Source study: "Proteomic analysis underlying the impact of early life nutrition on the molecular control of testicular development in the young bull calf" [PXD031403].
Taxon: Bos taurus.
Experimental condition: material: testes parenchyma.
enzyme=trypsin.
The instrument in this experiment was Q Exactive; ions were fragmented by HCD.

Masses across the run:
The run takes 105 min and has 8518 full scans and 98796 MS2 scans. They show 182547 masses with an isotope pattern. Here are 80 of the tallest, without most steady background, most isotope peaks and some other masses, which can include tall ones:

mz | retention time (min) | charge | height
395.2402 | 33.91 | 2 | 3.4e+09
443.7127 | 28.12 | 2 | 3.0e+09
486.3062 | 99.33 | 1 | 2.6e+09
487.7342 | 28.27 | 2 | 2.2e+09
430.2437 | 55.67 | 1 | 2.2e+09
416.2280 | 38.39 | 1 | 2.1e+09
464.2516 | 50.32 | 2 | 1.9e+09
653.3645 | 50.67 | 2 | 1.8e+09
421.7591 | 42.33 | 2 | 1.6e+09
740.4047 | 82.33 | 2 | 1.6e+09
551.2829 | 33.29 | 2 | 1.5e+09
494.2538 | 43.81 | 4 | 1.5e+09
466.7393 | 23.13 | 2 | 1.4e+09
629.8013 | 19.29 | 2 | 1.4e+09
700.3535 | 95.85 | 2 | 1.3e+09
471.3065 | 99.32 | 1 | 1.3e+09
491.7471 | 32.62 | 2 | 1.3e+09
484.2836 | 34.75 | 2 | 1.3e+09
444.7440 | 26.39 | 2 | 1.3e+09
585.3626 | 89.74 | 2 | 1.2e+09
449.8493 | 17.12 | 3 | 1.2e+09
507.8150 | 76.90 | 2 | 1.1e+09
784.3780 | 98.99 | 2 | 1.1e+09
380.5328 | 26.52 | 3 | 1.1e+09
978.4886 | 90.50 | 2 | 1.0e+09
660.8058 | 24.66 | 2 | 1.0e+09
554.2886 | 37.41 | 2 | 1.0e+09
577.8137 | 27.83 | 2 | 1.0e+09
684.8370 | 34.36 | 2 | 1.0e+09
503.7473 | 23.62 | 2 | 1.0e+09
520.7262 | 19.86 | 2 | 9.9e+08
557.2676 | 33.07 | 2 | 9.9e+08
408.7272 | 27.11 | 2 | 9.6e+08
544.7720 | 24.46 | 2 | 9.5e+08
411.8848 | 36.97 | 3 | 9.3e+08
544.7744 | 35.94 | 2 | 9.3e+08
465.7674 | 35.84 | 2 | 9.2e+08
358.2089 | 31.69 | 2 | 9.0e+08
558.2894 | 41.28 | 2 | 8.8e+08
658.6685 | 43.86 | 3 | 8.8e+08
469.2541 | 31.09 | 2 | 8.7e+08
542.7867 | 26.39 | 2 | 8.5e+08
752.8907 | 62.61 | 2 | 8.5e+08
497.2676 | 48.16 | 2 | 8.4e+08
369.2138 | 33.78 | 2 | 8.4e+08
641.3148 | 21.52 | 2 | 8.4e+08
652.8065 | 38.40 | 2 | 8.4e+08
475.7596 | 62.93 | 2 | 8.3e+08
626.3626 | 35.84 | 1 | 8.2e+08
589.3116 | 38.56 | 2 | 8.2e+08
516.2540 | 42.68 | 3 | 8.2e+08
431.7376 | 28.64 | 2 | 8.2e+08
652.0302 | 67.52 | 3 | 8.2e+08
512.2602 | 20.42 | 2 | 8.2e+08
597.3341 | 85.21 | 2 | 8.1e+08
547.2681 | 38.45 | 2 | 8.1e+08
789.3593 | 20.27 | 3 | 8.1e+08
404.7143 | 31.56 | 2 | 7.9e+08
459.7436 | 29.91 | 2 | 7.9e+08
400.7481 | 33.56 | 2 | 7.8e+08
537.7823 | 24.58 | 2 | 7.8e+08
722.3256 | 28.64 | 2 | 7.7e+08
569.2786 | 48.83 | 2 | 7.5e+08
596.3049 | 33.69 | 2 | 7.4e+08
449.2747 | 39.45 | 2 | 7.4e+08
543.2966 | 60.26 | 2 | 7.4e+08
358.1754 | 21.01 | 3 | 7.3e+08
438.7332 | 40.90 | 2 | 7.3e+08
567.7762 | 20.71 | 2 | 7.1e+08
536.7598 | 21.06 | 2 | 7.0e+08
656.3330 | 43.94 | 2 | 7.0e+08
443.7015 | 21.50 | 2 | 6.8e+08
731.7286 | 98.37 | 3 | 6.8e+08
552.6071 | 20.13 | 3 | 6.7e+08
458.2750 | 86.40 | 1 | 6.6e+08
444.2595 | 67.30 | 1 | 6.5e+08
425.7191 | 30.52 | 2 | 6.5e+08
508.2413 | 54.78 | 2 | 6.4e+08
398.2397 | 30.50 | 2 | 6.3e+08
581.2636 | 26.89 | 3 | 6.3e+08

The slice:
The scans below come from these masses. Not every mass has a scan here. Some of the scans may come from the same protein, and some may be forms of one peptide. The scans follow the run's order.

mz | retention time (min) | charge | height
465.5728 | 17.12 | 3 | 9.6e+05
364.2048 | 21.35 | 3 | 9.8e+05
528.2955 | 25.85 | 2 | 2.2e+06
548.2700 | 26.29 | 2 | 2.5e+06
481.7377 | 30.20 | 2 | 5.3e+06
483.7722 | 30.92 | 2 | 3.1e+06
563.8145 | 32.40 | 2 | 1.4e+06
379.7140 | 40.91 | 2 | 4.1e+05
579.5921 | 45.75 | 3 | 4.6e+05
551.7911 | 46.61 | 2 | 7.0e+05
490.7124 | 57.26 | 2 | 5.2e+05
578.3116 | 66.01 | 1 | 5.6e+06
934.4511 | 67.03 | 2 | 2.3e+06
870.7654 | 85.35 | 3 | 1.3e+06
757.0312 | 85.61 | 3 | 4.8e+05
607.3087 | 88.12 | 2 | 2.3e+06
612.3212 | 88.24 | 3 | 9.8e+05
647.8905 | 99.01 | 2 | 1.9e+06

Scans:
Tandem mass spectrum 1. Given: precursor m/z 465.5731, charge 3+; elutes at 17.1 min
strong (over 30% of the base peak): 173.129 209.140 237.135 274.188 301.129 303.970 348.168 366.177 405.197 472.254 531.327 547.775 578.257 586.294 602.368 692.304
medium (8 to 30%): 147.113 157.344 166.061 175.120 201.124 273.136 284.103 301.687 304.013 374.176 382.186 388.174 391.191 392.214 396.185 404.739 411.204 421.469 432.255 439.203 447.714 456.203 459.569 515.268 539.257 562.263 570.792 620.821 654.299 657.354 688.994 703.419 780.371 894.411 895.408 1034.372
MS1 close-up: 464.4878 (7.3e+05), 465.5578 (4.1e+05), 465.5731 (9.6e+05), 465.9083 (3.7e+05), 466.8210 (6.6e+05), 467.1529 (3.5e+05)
Best hit: HVEPDNTAVREK
Confidence in the match: 0.99
Protein: Hydroxyacylglutathione hydrolase, mitochondrial (HAGH, Q3B7M2)
Matched peaks: y5 at 602.368; b5 at 578.257; y4 at 531.327; a2 at 209.140; b2 at 237.135; b3-H2O at 348.168; b3 at 366.177; b6 at 692.304; precursor-H2O+++ at 459.569; y1 at 147.113; y3 at 432.255; y6 at 703.419; y5++ at 301.687; y11-NH3++ at 620.821; b7-H2O++ at 388.174; y9++ at 515.268; y10-H2O++ at 570.792

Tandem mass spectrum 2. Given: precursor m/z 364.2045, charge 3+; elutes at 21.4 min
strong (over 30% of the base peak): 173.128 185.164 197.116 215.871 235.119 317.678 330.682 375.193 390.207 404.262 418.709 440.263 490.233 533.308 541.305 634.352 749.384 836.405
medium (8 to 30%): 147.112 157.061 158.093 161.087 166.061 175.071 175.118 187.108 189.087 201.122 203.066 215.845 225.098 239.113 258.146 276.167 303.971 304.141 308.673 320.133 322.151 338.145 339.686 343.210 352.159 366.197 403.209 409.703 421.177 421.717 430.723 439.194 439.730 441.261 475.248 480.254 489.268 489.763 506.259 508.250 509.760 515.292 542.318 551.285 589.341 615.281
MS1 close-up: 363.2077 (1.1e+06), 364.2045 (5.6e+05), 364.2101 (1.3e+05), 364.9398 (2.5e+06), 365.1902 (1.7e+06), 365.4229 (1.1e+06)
Best hit: LVEAHTPPAR
Confidence in the match: 0.99
Protein: Ribosomal oxygenase 1 (RIOX1, A5PK74)
Matched peaks: y4 at 440.263; a2 at 185.164; y6-H2O++ at 330.682; y5 at 541.305; y8-H2O++ at 430.723; y1 at 175.118; y6++ at 339.686; y7-H2O++ at 366.197; y9++ at 489.268; y9-H2O++ at 480.254; int(EAH-H2O) at 320.133; int(EAH) at 338.145; y3 at 343.210; y1-NH3 at 158.093; int(EAHT) at 439.194; y8++ at 439.730

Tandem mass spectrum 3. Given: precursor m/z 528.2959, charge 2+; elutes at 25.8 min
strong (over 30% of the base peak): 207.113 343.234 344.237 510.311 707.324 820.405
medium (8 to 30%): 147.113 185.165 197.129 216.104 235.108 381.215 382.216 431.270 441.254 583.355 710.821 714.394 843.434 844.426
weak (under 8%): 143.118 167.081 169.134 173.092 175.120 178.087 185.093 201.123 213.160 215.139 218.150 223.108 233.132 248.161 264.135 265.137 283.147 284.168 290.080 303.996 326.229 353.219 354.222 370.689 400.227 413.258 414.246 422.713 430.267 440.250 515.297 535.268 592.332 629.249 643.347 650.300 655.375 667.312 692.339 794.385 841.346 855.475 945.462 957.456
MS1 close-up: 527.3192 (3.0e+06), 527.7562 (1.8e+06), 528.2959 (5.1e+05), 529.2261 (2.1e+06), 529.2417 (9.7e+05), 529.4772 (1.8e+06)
Best hit: LVEAQTPAAR
Confidence in the match: 0.90
Protein: Ribosomal oxygenase 1 (RIOX1, A5PK74)
Matched peaks: y8 at 843.434; a2 at 185.165; y7 at 714.394; b2 at 213.160; y6 at 643.347; y4 at 414.246; y5 at 515.297; y1 at 175.120

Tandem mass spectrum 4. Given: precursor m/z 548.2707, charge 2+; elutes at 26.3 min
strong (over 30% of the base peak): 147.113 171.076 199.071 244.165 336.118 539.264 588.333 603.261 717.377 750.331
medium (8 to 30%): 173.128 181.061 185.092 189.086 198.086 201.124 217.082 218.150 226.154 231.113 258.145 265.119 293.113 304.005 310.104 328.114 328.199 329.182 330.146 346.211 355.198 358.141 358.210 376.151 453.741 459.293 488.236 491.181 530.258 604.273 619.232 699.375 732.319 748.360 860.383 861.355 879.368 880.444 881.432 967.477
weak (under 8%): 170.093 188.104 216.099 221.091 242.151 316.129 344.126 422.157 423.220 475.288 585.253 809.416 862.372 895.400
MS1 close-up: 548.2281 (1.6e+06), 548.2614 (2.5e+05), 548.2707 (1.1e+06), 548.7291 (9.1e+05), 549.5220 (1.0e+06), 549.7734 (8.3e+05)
Best hit: QSYEEIQAK
Confidence in the match: 0.99
Protein: DNA-directed RNA polymerase II subunit GRINL1A (POLR2M, Q17QE3)
Matched peaks: precursor-H2O++ at 539.264; b6 at 750.331; y5 at 588.333; y1 at 147.113; y6 at 717.377; b2-NH3 at 199.071; y2 at 218.150; y7 at 880.444; y4 at 459.293; y3 at 346.211; y6-H2O at 699.375; b6-H2O at 732.319; b5-H2O at 619.232; int(YE) at 293.113; y8 at 967.477; b7-NH3 at 861.355; y3-NH3 at 329.182; b2-H2O at 198.086; b7-H2O at 860.383; y3-H2O at 328.199; b4-NH3 at 491.181; y2-NH3 at 201.124; int(YE-CO) at 265.119; int(IQ) at 242.151; int(YEE) at 422.157; b2 at 216.099; a2 at 188.104

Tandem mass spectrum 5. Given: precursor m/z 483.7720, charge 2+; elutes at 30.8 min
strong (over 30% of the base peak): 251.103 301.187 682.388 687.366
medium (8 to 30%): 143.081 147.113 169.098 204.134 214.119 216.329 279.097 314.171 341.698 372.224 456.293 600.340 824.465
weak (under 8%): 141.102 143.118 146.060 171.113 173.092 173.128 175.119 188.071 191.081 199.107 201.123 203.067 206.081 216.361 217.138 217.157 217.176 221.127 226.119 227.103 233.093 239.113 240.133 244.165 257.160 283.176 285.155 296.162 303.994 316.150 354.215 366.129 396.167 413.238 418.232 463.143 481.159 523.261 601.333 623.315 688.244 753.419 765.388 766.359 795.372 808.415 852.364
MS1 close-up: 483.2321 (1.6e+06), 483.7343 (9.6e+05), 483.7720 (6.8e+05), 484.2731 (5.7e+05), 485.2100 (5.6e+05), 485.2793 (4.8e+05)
Best hit: AAAAPEPLAR
Confidence in the match: 0.99
Protein: Dual specificity phosphatase 28 (DUSP28, A0AAA9SJS6)
Matched peaks: y6 at 682.388; b3 at 214.119; y4 at 456.293; y6++ at 341.698; b2 at 143.081; y8 at 824.465; y1 at 175.119; y7 at 753.419; a4 at 257.160; b4 at 285.155; int(AAP) at 240.133

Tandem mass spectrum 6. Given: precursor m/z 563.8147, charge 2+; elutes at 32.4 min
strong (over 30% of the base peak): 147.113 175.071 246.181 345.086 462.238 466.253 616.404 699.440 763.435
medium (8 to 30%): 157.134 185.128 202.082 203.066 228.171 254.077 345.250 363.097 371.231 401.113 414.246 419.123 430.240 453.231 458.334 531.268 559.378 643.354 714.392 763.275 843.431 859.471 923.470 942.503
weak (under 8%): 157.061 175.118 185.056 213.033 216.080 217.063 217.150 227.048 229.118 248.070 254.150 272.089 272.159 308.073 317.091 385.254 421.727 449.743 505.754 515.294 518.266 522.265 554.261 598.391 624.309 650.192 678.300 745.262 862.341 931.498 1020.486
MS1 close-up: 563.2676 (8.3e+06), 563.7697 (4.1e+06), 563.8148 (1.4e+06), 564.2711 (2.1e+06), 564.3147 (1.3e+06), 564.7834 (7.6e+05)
Compared with scan 3, this peptide measures about 71.04 Da heavier. Recurring here: scan 3's y1, y4, y5, y6, y7 and y8.
Best hit: ALVEAQTPAAR
Confidence in the match: 0.90
Protein: Ribosomal oxygenase 1 (RIOX1, A5PK74)
Matched peaks: y8 at 843.431; y7 at 714.392; b2 at 185.128; a2 at 157.134; y6 at 643.354; y9 at 942.503; y4 at 414.246; y5 at 515.294; y1 at 175.118

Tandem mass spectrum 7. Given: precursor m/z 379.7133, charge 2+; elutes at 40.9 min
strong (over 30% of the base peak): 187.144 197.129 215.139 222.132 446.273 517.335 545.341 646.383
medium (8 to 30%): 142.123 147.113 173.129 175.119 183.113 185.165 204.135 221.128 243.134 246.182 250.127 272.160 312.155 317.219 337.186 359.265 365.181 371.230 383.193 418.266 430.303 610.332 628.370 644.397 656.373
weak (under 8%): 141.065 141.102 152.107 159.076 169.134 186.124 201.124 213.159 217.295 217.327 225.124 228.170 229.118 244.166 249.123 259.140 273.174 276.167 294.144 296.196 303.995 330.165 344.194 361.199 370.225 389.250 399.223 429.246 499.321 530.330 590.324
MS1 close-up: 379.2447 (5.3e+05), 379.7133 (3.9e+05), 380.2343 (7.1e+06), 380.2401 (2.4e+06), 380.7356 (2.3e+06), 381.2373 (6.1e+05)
Best hit: unidentified

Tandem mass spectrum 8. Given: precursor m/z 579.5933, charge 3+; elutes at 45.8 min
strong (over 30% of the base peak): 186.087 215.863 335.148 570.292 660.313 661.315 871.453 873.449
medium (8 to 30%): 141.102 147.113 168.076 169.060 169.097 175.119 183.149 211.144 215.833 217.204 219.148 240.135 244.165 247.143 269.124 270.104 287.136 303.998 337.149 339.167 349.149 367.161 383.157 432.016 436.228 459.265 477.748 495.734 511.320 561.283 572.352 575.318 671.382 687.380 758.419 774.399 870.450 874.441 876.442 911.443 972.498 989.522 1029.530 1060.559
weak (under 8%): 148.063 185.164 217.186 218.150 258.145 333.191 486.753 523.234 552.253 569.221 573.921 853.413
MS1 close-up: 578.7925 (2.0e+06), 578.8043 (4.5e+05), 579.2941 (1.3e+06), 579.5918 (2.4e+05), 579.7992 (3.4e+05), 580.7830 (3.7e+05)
Best hit: QGDEVSMHYDPM(ox)IAK
Confidence in the match: 0.90
Protein: Methylcrotonoyl-CoA carboxylase subunit alpha, mitochondrial (MCCC1, E1BGC1)
Matched peaks: b2 at 186.087; y1 at 147.113; b2-H2O at 168.076; y5 at 575.318; y5-CH4SO at 511.320; b2-NH3 at 169.060; y8++ at 495.734; precursor-NH3+++ at 573.921; y7 at 853.413; y9-H2O++ at 552.253; y2 at 218.150

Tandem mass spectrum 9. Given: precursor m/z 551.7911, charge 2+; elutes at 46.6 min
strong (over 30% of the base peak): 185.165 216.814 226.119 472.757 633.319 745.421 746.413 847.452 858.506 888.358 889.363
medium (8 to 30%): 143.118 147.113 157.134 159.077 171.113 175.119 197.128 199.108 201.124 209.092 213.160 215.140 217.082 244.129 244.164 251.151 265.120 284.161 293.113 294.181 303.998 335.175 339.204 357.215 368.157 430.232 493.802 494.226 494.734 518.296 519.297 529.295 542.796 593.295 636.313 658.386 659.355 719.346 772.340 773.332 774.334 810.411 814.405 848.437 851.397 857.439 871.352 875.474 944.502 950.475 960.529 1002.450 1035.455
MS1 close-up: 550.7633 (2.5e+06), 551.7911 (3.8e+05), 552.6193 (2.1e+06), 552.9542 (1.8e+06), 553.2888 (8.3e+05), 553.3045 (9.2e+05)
Best hit: ASPTLDLTER
Confidence in the match: 0.99
Protein: Synaptojanin-1 (SYNJ1, A0A3Q1MIH5)
Matched peaks: y6 at 746.413; y8++ at 472.757; y7 at 847.452; y5 at 633.319; y1 at 175.119; y8 at 944.502; b2 at 159.077; y4 at 518.296

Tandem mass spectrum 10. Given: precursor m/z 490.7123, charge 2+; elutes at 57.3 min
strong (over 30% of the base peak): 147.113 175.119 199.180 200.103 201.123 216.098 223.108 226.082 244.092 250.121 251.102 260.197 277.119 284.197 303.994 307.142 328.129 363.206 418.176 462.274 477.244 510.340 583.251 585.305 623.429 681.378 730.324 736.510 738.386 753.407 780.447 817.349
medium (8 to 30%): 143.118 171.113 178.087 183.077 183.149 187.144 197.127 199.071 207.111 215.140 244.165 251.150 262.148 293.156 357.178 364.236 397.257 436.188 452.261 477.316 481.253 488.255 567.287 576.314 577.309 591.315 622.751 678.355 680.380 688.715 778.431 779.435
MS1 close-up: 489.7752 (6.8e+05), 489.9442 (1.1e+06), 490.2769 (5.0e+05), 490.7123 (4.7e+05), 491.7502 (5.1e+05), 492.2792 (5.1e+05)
Best hit: YSFFEC(cam)K
Confidence in the match: 0.99
Protein: Cytochrome c oxidase assembly factor 5 (COA5, Q3ZCK8)
Matched peaks: y6 at 817.349; y1 at 147.113; a2 at 223.108; y2 at 307.142; y5 at 730.324; y4 at 583.251; b2 at 251.102; y3-H2O at 418.176; y3 at 436.188
Another precursor seems to contribute: NELLLHLK (2+, m/z 490.30): b2 at 244.092; y2 at 260.197; b3 at 357.178; y3 at 397.257; y4 at 510.340; y6 at 736.510

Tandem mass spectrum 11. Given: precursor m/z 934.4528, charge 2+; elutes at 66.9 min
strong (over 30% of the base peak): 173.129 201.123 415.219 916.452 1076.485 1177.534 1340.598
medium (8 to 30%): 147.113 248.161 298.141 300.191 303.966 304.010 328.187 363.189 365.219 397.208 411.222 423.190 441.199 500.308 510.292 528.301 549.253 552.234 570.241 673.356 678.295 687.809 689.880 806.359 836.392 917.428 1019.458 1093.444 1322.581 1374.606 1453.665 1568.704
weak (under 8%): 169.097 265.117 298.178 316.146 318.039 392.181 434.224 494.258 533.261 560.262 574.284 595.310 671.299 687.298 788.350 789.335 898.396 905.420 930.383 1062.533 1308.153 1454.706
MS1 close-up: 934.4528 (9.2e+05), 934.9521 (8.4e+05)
Best hit: SIVDLYTGNVQEDADTK
Confidence in the match: 0.99
Protein: Endoplasmic reticulum oxidoreductase 1 beta (ERO1B, A0AAA9S6N7)
Matched peaks: y11 at 1177.534; y12 at 1340.598; y10 at 1076.485; b2 at 201.123; a2 at 173.129; b4 at 415.219; b4-H2O at 397.208; y14 at 1568.704; y7 at 806.359; b5-H2O at 510.292; b5 at 528.301; y2 at 248.161; y5 at 549.253; y6 at 678.295; y13 at 1453.665; y1 at 147.113; y9 at 1019.458; y12-H2O at 1322.581; b3 at 300.191; int(IVD) at 328.187; a5 at 500.308; y3 at 363.189; b6-H2O at 673.356; y4 at 434.224; y8 at 905.420; int(DLY) at 392.181; y7-H2O at 788.350; int(YT) at 265.117

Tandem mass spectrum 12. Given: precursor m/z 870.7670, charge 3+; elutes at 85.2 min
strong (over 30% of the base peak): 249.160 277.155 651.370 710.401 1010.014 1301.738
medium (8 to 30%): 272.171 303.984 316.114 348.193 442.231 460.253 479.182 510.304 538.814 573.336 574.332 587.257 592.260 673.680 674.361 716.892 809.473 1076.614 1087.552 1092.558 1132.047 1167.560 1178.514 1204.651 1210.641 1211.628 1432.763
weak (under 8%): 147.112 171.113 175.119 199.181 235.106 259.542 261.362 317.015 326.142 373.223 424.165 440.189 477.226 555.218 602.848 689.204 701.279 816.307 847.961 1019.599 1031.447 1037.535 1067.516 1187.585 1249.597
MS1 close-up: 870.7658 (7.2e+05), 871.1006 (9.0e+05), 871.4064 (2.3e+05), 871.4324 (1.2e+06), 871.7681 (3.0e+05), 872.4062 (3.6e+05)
Best hit: IYAEDPNNNFMPGAGPLVHLSTPR
Confidence in the match: 0.99
Protein: Methylcrotonoyl-CoA carboxylase subunit alpha, mitochondrial (MCCC1, E1BGC1)
Matched peaks: y13++ at 651.370; y13 at 1301.738; a2 at 249.160; y19++ at 1010.014; b2 at 277.155; y6 at 710.401; b3 at 348.193; y10 at 1076.614; y22++ at 1167.560; y4 at 460.253; y14++ at 716.892; y5 at 573.336; b5 at 592.260; y9++ at 510.304; y2 at 272.171; y10++ at 538.814; y21++ at 1132.047; int(PNNNF) at 587.257; y14 at 1432.763; y11++ at 574.332; y7 at 809.473; int(AED) at 316.114; b10 at 1178.514; y9 at 1019.599; y20++ at 1067.516; b9 at 1031.447; y12++ at 602.848; int(PNNN) at 440.189; b4 at 477.226; int(YA) at 235.106; y3 at 373.223; y1 at 175.119

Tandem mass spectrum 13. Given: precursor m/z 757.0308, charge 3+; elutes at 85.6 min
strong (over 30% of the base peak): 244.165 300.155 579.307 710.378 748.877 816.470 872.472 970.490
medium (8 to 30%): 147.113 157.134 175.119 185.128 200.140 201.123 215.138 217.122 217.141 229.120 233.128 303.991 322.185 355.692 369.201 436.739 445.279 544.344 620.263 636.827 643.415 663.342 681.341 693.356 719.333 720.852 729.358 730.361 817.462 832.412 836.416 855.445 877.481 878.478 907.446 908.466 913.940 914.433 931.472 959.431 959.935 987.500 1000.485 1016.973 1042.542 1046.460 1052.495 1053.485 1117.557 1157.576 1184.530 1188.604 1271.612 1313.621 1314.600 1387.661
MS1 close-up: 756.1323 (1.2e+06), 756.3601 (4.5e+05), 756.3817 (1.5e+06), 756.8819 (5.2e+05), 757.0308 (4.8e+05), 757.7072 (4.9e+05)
Best hit: LADLGYGC(cam)GTAAFPYPMIHGR selected as M+2
Confidence in the match: 0.90
Protein: UPF0461 protein C5orf24 homolog (Q0II29)
Matched peaks: y8 at 970.490; y6 at 710.378; b3 at 300.155; y1 at 175.119; y4-NH3++ at 233.128; y9 at 1117.557; b2 at 185.128; y6++ at 355.692; y6-NH3 at 693.356; y3 at 369.201; a2 at 157.134; y10 at 1188.604

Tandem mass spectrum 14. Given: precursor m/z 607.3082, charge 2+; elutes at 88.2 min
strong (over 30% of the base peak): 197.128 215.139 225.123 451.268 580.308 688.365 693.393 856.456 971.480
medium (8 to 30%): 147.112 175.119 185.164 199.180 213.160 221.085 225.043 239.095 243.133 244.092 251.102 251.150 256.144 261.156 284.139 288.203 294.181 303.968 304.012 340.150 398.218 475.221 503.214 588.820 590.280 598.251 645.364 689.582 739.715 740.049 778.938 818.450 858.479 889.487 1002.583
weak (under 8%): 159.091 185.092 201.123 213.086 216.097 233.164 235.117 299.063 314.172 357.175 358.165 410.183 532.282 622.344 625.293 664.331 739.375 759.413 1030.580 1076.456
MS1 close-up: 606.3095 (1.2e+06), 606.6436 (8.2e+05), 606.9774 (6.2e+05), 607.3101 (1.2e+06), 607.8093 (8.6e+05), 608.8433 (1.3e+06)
Best hit: EIDYLEYLR
Confidence in the match: 0.99
Protein: Olfactomedin like 1 (OLFML1, F1N583)
Matched peaks: y7 at 971.480; a2 at 215.139; y5 at 693.393; y4 at 580.308; y3 at 451.268; y6 at 856.456; b2-H2O at 225.123; y1 at 175.119; b3-H2O at 340.150; b2 at 243.133; y2 at 288.203; b4-H2O at 503.214; b3 at 358.165

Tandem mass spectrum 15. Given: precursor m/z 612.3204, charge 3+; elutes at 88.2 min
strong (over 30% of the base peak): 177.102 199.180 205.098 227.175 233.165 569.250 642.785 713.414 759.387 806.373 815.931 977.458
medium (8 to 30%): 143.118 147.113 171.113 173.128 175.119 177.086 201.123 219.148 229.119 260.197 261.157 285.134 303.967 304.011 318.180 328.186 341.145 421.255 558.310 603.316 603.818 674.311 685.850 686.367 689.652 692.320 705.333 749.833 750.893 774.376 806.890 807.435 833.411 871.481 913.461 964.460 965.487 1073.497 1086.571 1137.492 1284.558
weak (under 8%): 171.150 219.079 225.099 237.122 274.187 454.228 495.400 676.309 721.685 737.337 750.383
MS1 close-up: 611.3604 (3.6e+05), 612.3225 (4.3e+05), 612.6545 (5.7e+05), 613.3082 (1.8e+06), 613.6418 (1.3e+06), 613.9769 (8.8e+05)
Best hit: GFLFFHSQGTPNEIIK
Confidence in the match: 0.99
Protein: Olfactomedin like 1 (OLFML1, F1N583)
Matched peaks: a2 at 177.102; b2 at 205.098; y14++ at 815.931; y13++ at 759.387; y6 at 713.414; y10 at 1086.571; y1 at 147.113; b8 at 964.460; int(PNE) at 341.145; b3 at 318.180; y2 at 260.197; y8 at 871.481; y11-NH3++ at 603.818; y11-H2O++ at 603.316; y12++ at 685.850; int(PNEI) at 454.228; y13-H2O++ at 750.383
Another precursor seems to contribute: LILDVFC(cam)GSQM(ox)HFVR (3+, m/z 613.31): y1 at 175.119; b2 at 227.175; y2 at 274.187; y3 at 421.255; y4 at 558.310; y8 at 977.458; y9 at 1137.492; y10 at 1284.558

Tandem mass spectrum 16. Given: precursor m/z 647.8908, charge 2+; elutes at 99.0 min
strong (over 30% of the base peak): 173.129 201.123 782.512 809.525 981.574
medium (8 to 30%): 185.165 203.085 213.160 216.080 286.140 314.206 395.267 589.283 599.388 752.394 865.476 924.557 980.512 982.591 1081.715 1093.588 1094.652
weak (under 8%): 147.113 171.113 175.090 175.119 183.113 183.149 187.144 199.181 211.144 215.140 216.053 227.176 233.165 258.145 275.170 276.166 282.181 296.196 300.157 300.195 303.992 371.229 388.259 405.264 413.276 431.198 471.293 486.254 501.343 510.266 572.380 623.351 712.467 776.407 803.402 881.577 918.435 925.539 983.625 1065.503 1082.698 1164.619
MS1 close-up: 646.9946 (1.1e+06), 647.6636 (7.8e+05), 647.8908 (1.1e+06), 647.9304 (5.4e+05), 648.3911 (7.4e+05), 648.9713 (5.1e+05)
Best hit: SLLGDPLPLLTR
Confidence in the match: 0.99
Protein: Protein deacetylase HDAC6 (HDAC6, A0A3Q1MFK1)
Matched peaks: y7 at 809.525; b2 at 201.123; a2 at 173.129; y9 at 981.574; y5 at 599.388; int(LGD) at 286.140; y10 at 1094.652; y8 at 924.557; b3 at 314.206; int(PL) at 211.144; int(LT-CO) at 187.144; y1 at 175.119; int(PL-CO) at 183.149; y7++ at 405.264; b5 at 486.254; int(LL) at 227.176; y6 at 712.467; b3-H2O at 296.196; int(LT) at 215.140; int(LL-CO) at 199.181; int(LG) at 171.113; b2-H2O at 183.113; y2 at 276.166; b4 at 371.229
Another precursor seems to contribute: MALDIEIATYR (2+, m/z 648.34): b2 at 203.085; b4 at 431.198; y4 at 510.266; y5 at 623.351; y6 at 752.394; y7 at 865.476; y9 at 1093.588; y10 at 1164.619

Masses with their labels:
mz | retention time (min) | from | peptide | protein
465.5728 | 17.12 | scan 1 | HVEPDNTAVREK | HAGH
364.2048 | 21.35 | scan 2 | LVEAHTPPAR | RIOX1
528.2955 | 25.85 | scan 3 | LVEAQTPAAR | RIOX1
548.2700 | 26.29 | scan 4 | QSYEEIQAK | POLR2M
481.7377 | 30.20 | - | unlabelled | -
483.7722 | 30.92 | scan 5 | AAAAPEPLAR | DUSP28
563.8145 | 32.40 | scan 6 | ALVEAQTPAAR | RIOX1
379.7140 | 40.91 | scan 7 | unlabelled | -
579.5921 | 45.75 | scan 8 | QGDEVSMHYDPM(ox)IAK | MCCC1
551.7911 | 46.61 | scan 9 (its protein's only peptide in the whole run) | ASPTLDLTER | SYNJ1 (rests on one peptide)
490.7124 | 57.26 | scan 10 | YSFFEC(cam)K | COA5
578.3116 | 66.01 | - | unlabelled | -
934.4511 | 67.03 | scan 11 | SIVDLYTGNVQEDADTK | ERO1B
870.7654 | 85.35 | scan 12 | IYAEDPNNNFMPGAGPLVHLSTPR | MCCC1
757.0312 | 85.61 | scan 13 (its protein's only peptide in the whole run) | LADLGYGC(cam)GTAAFPYPMIHGR selected as M+2 | UPF0461 protein C5orf24 homolog (Q0II29) (rests on one peptide)
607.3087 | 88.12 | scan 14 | EIDYLEYLR | OLFML1
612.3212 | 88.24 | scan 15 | GFLFFHSQGTPNEIIK | OLFML1
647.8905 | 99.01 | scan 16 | SLLGDPLPLLTR | HDAC6

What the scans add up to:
- Scans 2, 3 and 6: 3 peptides of Ribosomal oxygenase 1 (RIOX1, A5PK74). These scans cover residues 119-129 and 150-159 of its 667 residues.
- Scans 8 and 12: 2 peptides of Methylcrotonoyl-CoA carboxylase subunit alpha, mitochondrial (MCCC1, E1BGC1). These scans cover residues 410-433 and 446-460 of its 749 residues.
- Scans 14 and 15: 2 peptides of Olfactomedin like 1 (OLFML1, F1N583). These scans cover residues 98-106 and 223-238 of its 402 residues.